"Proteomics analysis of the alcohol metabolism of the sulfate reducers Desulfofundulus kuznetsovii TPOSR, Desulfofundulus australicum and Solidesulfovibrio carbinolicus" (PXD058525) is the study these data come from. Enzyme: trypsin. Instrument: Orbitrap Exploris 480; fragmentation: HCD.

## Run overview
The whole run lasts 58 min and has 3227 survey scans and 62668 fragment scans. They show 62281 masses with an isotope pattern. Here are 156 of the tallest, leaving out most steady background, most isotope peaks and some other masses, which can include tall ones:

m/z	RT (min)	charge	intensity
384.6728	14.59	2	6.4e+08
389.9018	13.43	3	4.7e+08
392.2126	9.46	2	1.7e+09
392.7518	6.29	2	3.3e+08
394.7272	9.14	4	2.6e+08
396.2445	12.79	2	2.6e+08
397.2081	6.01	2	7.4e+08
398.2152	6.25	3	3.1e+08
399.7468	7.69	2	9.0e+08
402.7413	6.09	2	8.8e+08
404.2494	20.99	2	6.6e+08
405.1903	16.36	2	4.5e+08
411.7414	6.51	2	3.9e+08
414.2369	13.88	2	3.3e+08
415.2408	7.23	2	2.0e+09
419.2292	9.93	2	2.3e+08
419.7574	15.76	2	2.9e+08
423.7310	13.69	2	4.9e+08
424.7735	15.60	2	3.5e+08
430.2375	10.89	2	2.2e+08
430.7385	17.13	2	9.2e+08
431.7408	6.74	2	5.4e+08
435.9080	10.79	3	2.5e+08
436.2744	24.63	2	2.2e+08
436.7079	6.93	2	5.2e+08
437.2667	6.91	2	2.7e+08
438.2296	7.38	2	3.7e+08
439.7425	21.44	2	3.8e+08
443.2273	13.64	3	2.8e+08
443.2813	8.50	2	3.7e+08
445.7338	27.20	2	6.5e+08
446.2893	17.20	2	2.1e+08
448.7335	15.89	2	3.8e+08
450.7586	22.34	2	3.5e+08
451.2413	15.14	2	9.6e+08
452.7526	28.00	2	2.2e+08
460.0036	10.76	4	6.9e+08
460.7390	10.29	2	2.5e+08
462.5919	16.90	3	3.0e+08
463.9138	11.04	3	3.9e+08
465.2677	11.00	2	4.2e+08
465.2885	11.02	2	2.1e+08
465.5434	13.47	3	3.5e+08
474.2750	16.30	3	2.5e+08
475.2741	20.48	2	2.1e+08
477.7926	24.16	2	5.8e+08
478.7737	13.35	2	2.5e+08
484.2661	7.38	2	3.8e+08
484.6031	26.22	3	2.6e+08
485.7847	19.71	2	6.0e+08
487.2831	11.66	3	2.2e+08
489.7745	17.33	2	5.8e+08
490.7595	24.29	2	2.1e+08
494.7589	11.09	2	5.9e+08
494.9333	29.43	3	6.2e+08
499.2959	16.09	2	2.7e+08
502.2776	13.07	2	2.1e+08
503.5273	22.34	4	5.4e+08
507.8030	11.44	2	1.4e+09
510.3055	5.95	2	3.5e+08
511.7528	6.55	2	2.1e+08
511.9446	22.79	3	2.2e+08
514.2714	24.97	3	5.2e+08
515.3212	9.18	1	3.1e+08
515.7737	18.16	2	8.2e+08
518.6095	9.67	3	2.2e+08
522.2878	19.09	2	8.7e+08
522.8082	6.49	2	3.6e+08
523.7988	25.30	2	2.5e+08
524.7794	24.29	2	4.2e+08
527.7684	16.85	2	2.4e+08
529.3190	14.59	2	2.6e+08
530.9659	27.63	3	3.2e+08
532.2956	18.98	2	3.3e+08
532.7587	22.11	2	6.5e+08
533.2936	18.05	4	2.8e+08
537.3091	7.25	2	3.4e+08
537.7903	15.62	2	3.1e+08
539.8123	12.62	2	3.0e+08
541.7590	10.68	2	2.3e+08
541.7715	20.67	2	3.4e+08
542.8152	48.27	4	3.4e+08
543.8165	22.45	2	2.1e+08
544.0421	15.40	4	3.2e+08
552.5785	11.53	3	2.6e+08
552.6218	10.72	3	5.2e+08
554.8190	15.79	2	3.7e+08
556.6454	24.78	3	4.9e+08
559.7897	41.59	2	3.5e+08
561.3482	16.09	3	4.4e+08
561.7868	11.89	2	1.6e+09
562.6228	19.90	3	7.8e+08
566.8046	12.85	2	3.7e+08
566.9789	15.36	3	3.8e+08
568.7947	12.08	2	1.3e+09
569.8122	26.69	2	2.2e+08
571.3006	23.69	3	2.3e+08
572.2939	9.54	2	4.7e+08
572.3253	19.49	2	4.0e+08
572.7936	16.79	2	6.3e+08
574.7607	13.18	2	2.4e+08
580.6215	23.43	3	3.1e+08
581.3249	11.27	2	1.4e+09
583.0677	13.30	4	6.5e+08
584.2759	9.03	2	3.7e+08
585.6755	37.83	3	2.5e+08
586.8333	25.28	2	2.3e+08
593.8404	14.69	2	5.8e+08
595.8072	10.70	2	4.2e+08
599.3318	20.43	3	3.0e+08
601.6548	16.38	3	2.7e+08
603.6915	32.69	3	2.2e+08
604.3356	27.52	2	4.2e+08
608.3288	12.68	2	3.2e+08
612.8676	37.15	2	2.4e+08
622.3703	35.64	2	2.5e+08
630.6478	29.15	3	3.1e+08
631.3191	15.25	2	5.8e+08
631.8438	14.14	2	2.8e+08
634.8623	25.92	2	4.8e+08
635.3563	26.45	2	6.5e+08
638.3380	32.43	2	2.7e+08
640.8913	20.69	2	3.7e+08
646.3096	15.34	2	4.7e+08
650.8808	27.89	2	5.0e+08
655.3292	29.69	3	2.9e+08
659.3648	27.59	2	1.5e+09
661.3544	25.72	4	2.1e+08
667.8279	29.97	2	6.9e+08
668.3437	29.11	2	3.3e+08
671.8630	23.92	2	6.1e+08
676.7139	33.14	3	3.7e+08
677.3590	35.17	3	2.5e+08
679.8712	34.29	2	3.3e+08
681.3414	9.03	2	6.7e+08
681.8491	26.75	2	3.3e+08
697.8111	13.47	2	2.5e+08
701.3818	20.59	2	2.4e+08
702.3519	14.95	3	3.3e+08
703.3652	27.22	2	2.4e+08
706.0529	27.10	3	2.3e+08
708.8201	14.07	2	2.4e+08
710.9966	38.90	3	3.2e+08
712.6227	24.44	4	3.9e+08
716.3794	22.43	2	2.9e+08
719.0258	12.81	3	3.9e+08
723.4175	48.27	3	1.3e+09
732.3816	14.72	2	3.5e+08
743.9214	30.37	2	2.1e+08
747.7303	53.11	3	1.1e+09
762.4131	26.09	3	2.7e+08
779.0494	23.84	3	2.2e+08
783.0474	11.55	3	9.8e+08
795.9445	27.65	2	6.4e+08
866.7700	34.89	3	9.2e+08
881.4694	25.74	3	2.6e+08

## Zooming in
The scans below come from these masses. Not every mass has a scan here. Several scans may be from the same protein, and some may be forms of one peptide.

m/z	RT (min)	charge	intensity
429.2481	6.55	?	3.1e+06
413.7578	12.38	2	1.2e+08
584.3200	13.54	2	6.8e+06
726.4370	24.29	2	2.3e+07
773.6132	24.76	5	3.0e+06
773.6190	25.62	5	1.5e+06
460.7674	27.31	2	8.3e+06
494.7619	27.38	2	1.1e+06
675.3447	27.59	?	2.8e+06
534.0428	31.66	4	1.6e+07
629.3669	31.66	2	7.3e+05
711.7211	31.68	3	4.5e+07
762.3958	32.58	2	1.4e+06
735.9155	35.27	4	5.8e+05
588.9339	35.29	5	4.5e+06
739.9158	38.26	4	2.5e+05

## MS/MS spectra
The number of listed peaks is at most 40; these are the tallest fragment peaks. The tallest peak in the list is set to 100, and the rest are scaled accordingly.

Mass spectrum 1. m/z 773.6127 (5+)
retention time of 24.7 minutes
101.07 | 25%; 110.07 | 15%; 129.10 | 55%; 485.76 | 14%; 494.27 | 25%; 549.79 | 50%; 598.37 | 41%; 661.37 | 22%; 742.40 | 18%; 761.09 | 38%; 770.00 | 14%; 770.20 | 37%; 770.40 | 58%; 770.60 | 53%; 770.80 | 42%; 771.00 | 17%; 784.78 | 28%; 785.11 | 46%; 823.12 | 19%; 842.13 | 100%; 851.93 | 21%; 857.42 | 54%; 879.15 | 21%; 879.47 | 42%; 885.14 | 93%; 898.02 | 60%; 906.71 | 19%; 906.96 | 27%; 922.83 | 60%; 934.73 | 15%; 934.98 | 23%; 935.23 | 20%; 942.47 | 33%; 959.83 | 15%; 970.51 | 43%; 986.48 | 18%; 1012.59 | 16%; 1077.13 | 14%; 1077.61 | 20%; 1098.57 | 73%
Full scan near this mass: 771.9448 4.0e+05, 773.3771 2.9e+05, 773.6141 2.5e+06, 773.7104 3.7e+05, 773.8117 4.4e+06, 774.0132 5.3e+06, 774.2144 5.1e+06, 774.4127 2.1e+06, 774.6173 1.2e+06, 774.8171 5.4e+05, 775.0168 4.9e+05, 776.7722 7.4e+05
Peptide: IASSHVFDLQIEGDAGAETKPALVWKVEHHPTKPR - 90%
Fragment ions:
598.37: y5
898.02: y15++
1012.59: y17++
761.09: y20+++
784.78: y21+++
823.12: y22+++
842.13: y23+++
885.14: y24+++
922.83: y25+++
857.42: b8
970.51: b9
485.76: b9++
1098.57: b10
549.79: b10++
770.20: parent-NH3^5
101.07: immonium Q
110.07: immonium H
770.40: parent-NH3^5 isotope
770.60: parent-NH3^5 2nd isotope
770.80: parent-NH3^5 3rd isotope
785.11: y21+++ isotope

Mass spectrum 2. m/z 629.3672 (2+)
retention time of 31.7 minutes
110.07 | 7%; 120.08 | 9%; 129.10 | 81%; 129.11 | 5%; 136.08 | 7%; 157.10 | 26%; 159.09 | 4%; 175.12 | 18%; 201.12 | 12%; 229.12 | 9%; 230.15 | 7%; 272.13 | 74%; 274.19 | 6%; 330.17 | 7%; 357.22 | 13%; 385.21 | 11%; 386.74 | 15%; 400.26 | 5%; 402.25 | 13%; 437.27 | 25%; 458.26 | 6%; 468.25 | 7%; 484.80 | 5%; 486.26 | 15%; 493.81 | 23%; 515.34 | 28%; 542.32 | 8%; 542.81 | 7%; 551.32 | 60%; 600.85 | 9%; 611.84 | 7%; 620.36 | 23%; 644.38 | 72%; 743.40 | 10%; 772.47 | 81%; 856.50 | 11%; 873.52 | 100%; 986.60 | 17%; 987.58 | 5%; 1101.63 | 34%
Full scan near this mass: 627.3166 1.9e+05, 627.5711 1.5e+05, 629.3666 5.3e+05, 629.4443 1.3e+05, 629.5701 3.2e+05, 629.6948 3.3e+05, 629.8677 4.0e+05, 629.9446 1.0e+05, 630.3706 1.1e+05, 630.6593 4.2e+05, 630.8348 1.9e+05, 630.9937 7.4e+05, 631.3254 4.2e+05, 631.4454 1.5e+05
Peptide: GVDLTKEIQVR - 99%
Fragment ions:
175.12: y1
274.19: y2
402.25: y3
515.34: y4
644.38: y5
772.47: y6
386.74: y6++
873.52: y7
437.27: y7++
986.60: y8
493.81: y8++
1101.63: y9
551.32: y9++
600.85: y10++
157.10: b2
272.13: b3
385.21: b4
486.26: b5
743.40: b7
856.50: y7-NH3
484.80: y8-H2O++
542.32: y9-H2O++
542.81: y9-NH3++
468.25: b5-H2O
129.10: a2
357.22: a4
458.26: a5
620.36: parent-H2O++
201.12: int DL-CO
229.12: int DL
230.15: int TK
330.17: int DLT
129.11: immonium R

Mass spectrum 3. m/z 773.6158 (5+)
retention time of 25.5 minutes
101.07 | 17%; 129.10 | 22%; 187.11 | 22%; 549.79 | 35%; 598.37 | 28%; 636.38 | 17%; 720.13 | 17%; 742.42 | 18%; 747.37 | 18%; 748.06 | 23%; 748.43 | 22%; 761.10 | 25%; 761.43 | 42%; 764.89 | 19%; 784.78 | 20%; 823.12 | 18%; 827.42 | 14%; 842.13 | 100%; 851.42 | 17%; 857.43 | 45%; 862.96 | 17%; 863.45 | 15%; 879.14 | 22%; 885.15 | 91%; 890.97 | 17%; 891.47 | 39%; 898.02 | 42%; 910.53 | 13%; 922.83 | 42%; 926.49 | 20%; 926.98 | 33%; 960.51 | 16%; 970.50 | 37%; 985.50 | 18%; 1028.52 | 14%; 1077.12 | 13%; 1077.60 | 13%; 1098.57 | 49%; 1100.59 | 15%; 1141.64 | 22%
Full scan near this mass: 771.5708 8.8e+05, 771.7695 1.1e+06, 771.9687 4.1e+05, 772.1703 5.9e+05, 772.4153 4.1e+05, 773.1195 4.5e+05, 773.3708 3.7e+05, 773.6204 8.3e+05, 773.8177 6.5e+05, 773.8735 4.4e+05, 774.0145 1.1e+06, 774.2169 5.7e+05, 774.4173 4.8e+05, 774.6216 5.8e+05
Same precursor as scan 1. Recurring here: scan 1's y5, y15++, y20+++, y21+++, y22+++, y23+++, y24+++ and y25+++.
Peptide: IASSHVFDLQIEGDAGAETKPALVWKVEHHPTKPR - 90%
Fragment ions:
598.37: y5
1100.59: y9
898.02: y15++
1077.12: y18++
761.10: y20+++
784.78: y21+++
823.12: y22+++
842.13: y23+++
885.15: y24+++
922.83: y25+++
857.43: b8
970.50: b9
1098.57: b10
549.79: b10++
748.43: y12-H2O++
101.07: immonium Q
761.43: y20+++ isotope

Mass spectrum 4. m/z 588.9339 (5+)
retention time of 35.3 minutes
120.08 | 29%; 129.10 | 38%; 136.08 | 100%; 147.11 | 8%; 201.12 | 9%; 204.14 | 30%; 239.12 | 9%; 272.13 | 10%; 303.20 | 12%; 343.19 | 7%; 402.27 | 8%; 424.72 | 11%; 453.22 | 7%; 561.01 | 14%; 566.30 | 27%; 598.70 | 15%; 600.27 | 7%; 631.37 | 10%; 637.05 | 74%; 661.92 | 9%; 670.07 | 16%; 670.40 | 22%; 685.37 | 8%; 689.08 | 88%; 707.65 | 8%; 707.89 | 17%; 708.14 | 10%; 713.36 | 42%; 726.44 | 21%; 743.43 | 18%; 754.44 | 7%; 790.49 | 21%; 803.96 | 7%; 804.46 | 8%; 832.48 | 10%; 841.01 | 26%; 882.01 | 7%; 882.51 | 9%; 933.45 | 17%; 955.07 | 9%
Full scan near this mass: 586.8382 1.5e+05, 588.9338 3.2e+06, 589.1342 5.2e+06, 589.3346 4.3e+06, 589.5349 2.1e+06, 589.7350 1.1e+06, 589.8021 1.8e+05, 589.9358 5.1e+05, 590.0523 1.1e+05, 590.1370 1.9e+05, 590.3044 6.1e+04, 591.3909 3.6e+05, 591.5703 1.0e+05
Peptide: ITHVDFYGVDLTKEIQVRVPVEVVGK - 99%
Fragment ions:
147.11: y1
204.14: y2
303.20: y3
402.27: y4
661.92: y12++
726.44: y13++
790.49: y14++
841.01: y15++
561.01: y15+++
598.70: y16+++
955.07: y17++
637.05: y17+++
670.07: y18+++
689.08: y19+++
743.43: y20+++
566.30: b5
713.36: b6
933.45: b8
129.10: y1-H2O
685.37: a6
239.12: int TH
272.13: int GVD
453.22: int THVD
120.08: immonium F
136.08: immonium Y
670.40: y18+++ isotope

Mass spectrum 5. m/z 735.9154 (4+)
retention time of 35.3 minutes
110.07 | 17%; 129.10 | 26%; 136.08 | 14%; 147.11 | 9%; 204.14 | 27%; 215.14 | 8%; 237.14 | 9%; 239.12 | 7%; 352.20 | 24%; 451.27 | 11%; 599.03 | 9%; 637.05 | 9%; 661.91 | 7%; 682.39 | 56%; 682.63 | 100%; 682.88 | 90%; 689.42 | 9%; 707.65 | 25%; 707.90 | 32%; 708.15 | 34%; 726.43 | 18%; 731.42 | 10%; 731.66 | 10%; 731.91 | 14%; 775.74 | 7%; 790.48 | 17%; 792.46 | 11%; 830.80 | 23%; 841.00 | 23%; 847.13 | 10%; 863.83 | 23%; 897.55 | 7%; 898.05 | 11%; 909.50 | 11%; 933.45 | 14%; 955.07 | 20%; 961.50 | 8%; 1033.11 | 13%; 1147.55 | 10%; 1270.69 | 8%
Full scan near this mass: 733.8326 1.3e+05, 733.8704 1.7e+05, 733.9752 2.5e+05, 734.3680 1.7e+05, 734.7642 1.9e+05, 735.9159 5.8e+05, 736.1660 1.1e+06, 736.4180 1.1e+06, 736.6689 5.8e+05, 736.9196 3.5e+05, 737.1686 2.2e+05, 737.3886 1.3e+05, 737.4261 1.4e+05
Same neutral mass as scan 4, at another charge and at about the same time. Shared peaks include that scan's y1, y2, y12++, y13++, y14++, y15++, y17++ and y17+++.
Peptide: ITHVDFYGVDLTKEIQVRVPVEVVGK - 99%
Fragment ions:
147.11: y1
204.14: y2
661.91: y12++
726.43: y13++
790.48: y14++
841.00: y15++
897.55: y16++
955.07: y17++
637.05: y17+++
1033.11: y19++
792.46: y21+++
830.80: y22+++
863.83: y23+++
909.50: y24+++
682.39: y24++++
707.65: y25++++
215.14: b2
352.20: b3
451.27: b4
933.45: b8
1147.55: b10
847.13: b22+++
129.10: y1-H2O
731.42: parent-H2O++++
731.66: parent-NH3++++
237.14: int HV
239.12: int TH
110.07: immonium H
136.08: immonium Y
682.63: y24++++ isotope
682.88: y24++++ 2nd isotope
707.90: y25++++ isotope
708.15: y25++++ 2nd isotope
731.91: parent-NH3++++ isotope
898.05: y16++ isotope

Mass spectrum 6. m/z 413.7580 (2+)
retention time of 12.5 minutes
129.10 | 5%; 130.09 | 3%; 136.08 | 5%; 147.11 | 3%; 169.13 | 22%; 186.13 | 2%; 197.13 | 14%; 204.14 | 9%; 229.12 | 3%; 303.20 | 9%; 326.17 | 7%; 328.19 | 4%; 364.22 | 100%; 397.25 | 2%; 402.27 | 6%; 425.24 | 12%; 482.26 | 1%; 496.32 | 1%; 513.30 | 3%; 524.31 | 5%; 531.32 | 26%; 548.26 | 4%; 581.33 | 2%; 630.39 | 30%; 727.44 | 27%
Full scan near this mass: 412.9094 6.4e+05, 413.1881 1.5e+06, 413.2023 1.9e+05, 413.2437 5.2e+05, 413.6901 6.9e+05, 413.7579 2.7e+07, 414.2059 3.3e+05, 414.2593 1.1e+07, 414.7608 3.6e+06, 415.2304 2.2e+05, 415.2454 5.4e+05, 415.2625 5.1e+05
Relative to scan 4, this peptide measures about 2114.13 Da lighter. Recurring here: scan 4's y1, y2, y3 and y4.
Peptide: VPVEVVGK - 99%
Fragment ions:
147.11: y1
204.14: y2
303.20: y3
402.27: y4
531.32: y5
630.39: y6
727.44: y7
364.22: y7++
197.13: b2
425.24: b4
524.31: b5
129.10: y1-H2O
130.09: y1-NH3
186.13: y2-H2O
169.13: a2
397.25: a4
496.32: a5
229.12: int VE
326.17: int PVE
328.19: int VEV
581.33: int PVEVVG

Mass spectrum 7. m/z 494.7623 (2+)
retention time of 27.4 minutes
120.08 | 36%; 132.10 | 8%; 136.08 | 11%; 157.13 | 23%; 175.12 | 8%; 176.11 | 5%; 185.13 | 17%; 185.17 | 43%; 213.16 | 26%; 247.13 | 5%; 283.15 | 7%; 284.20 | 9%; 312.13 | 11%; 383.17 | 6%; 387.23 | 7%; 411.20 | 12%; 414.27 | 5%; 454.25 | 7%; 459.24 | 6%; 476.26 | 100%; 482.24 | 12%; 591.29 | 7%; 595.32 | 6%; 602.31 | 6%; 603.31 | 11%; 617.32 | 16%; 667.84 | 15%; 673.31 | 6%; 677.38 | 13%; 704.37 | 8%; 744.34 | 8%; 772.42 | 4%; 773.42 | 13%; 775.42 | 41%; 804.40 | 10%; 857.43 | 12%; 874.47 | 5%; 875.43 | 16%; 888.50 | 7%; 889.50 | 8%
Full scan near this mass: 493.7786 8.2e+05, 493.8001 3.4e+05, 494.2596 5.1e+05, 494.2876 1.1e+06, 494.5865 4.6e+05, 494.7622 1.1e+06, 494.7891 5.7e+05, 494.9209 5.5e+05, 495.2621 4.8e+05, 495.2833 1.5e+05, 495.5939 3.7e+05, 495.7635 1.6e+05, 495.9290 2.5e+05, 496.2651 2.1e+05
Peptide: IASSHVFDL - 99%
Fragment ions:
132.10: y1
247.13: y2
804.40: y7
875.43: y8
185.13: b2
595.32: b6
857.43: b8
157.13: a2
312.13: int SSH
383.17: int ASSH
411.20: int SSHV
120.08: immonium F

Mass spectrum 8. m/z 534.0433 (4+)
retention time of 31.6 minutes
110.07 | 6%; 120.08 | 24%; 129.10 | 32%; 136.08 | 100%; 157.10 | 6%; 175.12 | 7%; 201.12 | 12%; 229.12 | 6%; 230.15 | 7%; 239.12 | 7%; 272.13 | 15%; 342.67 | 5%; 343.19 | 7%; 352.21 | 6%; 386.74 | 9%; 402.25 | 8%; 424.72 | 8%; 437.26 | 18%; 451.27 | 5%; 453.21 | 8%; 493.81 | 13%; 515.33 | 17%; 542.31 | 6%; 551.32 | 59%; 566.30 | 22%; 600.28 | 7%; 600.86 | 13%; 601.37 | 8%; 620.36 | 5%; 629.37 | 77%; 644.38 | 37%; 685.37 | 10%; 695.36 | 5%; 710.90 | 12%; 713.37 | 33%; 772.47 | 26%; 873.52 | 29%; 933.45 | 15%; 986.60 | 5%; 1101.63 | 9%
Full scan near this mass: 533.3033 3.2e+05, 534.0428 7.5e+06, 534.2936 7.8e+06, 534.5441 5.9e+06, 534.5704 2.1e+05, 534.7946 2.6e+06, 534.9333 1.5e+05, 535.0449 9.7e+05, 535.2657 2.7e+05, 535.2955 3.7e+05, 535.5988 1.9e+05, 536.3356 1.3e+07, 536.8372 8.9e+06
Compared with scan 5, the neutral mass is about 807.49 Da lighter. Recurring here: that scan's b4 and b8. Shifted by that mass, divided by the ion's charge: scan 5's y14++ to 386.74 (y6++ here), y15++ to 437.26 (y7++ here), y16++ to 493.81 (y8++ here), y17++ to 551.32 (y9++ here), y19++ to 629.37 (y11++ here).
Peptide: ITHVDFYGVDLTKEIQVR - 99%
Fragment ions:
175.12: y1
515.33: y4
644.38: y5
772.47: y6
386.74: y6++
873.52: y7
437.26: y7++
986.60: y8
493.81: y8++
1101.63: y9
551.32: y9++
600.86: y10++
629.37: y11++
710.90: y12++
451.27: b4
566.30: b5
713.37: b6
933.45: b8
542.31: y9-H2O++
620.36: y11-H2O++
695.36: b6-H2O
685.37: a6
129.10: int GV-CO
157.10: int GV
201.12: int DL-CO
229.12: int DL
230.15: int TK
239.12: int TH
272.13: int GVD
453.21: int THVD
110.07: immonium H
120.08: immonium F
136.08: immonium Y

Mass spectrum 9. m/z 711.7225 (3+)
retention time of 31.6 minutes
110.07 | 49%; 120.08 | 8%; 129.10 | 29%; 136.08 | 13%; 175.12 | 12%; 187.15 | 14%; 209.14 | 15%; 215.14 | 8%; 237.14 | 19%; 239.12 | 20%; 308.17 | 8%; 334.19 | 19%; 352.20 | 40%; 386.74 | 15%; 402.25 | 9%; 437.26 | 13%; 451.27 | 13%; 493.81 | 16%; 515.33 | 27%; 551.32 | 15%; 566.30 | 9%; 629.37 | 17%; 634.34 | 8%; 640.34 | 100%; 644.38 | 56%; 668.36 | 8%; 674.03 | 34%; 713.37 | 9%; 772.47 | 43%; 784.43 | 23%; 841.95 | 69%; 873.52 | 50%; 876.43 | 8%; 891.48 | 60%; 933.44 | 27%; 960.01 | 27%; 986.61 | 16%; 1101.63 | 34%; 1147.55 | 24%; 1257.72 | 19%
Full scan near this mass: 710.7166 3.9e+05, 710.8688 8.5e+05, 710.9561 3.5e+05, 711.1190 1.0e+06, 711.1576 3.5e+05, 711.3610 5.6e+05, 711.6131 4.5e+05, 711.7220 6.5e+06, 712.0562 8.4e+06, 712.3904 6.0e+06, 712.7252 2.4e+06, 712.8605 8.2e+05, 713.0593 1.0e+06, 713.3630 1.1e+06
The same neutral mass as scan 8, in a different charge state and at about the same time. The peaks in common include scan 8's y6++, y7, y7++, y8, y8++, y9, y9++ and y11++.
Peptide: ITHVDFYGVDLTKEIQVR - 99%
Fragment ions:
175.12: y1
402.25: y3
515.33: y4
644.38: y5
772.47: y6
386.74: y6++
873.52: y7
437.26: y7++
986.61: y8
493.81: y8++
1101.63: y9
551.32: y9++
1257.72: y11
629.37: y11++
784.43: y13++
841.95: y14++
891.48: y15++
960.01: y16++
640.34: y16+++
674.03: y17+++
215.14: b2
352.20: b3
451.27: b4
566.30: b5
713.37: b6
876.43: b7
1147.55: b10
334.19: b3-H2O
187.15: a2
209.14: int HV-CO
237.14: int HV
239.12: int TH
110.07: immonium H
120.08: immonium F
136.08: immonium Y

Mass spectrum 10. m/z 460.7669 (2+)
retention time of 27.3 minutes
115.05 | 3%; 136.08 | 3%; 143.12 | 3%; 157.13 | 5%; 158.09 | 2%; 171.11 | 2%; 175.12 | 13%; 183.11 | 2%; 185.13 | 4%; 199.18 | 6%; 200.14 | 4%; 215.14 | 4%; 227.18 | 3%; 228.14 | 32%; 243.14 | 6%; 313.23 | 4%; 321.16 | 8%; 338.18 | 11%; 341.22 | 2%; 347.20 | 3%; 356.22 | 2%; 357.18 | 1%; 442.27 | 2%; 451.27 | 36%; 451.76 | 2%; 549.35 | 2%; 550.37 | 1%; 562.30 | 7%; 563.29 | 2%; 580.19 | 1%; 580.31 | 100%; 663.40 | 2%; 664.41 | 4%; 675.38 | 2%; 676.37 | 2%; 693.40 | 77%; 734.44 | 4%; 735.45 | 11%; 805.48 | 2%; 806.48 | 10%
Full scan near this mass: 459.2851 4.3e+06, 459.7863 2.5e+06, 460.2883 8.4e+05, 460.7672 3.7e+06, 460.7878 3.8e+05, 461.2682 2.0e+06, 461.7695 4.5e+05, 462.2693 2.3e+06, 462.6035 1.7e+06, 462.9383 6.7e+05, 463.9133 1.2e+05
Peptide: GGLLEIYR - 99%
Fragment ions:
175.12: y1
338.18: y2
451.27: y3
580.31: y4
693.40: y5
347.20: y5++
806.48: y6
115.05: b2
228.14: b3
341.22: b4
158.09: y1-NH3
321.16: y2-NH3
562.30: y4-H2O
675.38: y5-H2O
676.37: y5-NH3
200.14: a3
313.23: a4
451.76: parent-H2O++
143.12: int GL-CO
171.11: int GL
199.18: int LL-CO
215.14: int LE-CO
227.18: int LL
243.14: int LE
356.22: int LLE
136.08: immonium Y

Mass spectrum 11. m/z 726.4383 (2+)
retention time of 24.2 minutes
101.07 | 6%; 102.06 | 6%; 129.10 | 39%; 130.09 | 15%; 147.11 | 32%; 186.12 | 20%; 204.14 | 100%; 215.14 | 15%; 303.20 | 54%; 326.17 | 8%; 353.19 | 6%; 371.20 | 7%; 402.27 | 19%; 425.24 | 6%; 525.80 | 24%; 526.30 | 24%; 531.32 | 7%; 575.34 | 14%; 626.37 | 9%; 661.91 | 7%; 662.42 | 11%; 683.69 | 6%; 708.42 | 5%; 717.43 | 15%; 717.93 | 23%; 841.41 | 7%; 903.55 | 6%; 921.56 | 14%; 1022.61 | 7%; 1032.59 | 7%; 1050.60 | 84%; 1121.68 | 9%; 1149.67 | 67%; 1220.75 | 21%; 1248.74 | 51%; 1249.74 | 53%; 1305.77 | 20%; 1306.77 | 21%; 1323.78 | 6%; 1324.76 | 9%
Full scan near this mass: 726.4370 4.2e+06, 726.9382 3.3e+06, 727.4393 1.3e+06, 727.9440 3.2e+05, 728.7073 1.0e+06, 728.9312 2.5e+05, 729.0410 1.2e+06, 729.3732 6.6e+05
Against scan 6, this peptide measures about 625.36 Da heavier. Recurring here: scan 6's y1, y2, y3, y4 and y5. Moved by the same mass: that scan's b4 to 1050.60 (b9 here), b5 to 1149.67 (b10 here).
Peptide: EIQVRVPVEVVGK - 99%
Fragment ions:
147.11: y1
204.14: y2
303.20: y3
402.27: y4
531.32: y5
661.91: y12++
371.20: b3
626.37: b5
921.56: b8
1050.60: b9
525.80: b9++
1149.67: b10
575.34: b10++
1248.74: b11
1305.77: b12
129.10: y1-H2O
130.09: y1-NH3
186.12: y2-H2O
353.19: b3-H2O
903.55: b8-H2O
1032.59: b9-H2O
102.06: a1
215.14: a2
1121.68: a10
1220.75: a11
717.43: parent-H2O++
326.17: int PVE
425.24: int VPVE
101.07: immonium Q
526.30: b9++ isotope
662.42: y12++ isotope
717.93: parent-H2O++ isotope
1249.74: b11 isotope
1306.77: b12 isotope

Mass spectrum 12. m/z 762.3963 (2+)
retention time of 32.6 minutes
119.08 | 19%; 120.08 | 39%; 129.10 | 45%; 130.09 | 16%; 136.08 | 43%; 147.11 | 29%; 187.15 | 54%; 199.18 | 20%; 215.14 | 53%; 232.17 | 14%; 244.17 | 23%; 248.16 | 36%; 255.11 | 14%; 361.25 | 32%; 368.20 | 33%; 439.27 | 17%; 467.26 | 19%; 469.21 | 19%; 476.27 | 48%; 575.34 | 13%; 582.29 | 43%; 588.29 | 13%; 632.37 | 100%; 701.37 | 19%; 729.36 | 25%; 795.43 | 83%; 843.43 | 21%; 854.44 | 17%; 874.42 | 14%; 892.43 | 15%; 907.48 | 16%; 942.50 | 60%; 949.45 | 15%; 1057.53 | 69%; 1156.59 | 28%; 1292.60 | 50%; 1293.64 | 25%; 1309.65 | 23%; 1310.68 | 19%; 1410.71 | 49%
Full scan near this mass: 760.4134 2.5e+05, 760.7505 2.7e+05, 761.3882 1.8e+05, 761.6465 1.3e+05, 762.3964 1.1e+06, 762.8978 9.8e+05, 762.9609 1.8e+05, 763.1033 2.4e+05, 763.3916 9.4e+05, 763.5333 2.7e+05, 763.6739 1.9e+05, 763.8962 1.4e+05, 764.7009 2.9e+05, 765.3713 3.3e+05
Peptide: ITH[Oxidation]VDFYGVDLTK - 90%
Fragment ions:
147.11: y1
248.16: y2
361.25: y3
476.27: y4
575.34: y5
632.37: y6
795.43: y7
942.50: y8
1057.53: y9
1156.59: y10
1309.65: y11
1410.71: y12
215.14: b2
368.20: b3
467.26: b4
582.29: b5
729.36: b6
892.43: b7
949.45: b8
129.10: y1-H2O
130.09: y1-NH3
874.42: b7-H2O
187.15: a2
439.27: a4
701.37: a6
255.11: int TH[Oxidation]
469.21: int TH[Oxidation]VD
120.08: immonium F
136.08: immonium Y

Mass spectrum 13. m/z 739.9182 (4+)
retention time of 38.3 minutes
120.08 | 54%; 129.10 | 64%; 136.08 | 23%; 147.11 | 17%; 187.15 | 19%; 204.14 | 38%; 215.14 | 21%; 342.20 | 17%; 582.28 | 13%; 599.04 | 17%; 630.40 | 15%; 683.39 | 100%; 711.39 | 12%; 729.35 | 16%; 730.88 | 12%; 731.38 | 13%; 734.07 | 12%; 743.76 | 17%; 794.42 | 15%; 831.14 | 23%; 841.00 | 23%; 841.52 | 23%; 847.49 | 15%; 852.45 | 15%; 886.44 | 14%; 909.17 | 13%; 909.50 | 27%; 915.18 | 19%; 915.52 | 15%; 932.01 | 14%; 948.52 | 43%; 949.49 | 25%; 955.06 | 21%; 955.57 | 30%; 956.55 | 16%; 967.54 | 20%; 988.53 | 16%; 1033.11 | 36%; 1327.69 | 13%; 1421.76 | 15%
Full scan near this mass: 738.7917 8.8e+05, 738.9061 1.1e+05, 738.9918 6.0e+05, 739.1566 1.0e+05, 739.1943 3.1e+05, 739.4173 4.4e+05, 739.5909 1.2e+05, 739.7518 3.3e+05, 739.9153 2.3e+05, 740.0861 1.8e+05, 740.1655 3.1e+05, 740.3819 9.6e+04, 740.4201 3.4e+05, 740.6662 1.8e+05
Peptide: ITH[Oxidation]VDFYGVDLTKEIQVRVPVEVVGK - 35%; or none of these - 65%
Fragment ions:
147.11: y1
204.14: y2
841.00: y15++
955.06: y17++
1033.11: y19++
948.52: y25+++
215.14: b2
582.28: b5
729.35: b6
852.45: b22+++
1327.69: b23++
129.10: y1-H2O
187.15: a2
120.08: immonium F
136.08: immonium Y
955.57: y17++ isotope

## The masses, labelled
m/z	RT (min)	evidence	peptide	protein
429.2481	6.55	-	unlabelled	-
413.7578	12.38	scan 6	VPVEVVGK	rplY
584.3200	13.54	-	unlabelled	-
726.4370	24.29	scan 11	EIQVRVPVEVVGK	rplY
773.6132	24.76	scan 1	IASSHVFDLQIEGDAGAETKPALVWKVEHHPTKPR	rplY
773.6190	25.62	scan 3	IASSHVFDLQIEGDAGAETKPALVWKVEHHPTKPR	rplY
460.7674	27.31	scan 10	GGLLEIYR	rplY
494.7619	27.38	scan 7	IASSHVFDL	rplY
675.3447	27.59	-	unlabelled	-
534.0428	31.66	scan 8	ITHVDFYGVDLTKEIQVR	rplY
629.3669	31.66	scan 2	GVDLTKEIQVR	rplY
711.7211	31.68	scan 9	ITHVDFYGVDLTKEIQVR	rplY
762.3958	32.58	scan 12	ITH[Oxidation]VDFYGVDLTK	rplY
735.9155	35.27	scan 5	ITHVDFYGVDLTKEIQVRVPVEVVGK	rplY
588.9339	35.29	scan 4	ITHVDFYGVDLTKEIQVRVPVEVVGK	rplY
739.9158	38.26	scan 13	ITH[Oxidation]VDFYGVDLTKEIQVRVPVEVVGK (only a guess)	rplY, if the peptide is right

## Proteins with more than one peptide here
- Scans 1, 2, 3, 4, 5, 6, 7, 8, 9, 10, 11 and 12: 9 peptides of Large ribosomal subunit protein bL25 (rplY, A0A4P6HIM1, Solidesulfovibrio carbinolicus). These scans cover residues 57-117 and 124-131 of its 196 residues. Scan 13 may belong here too.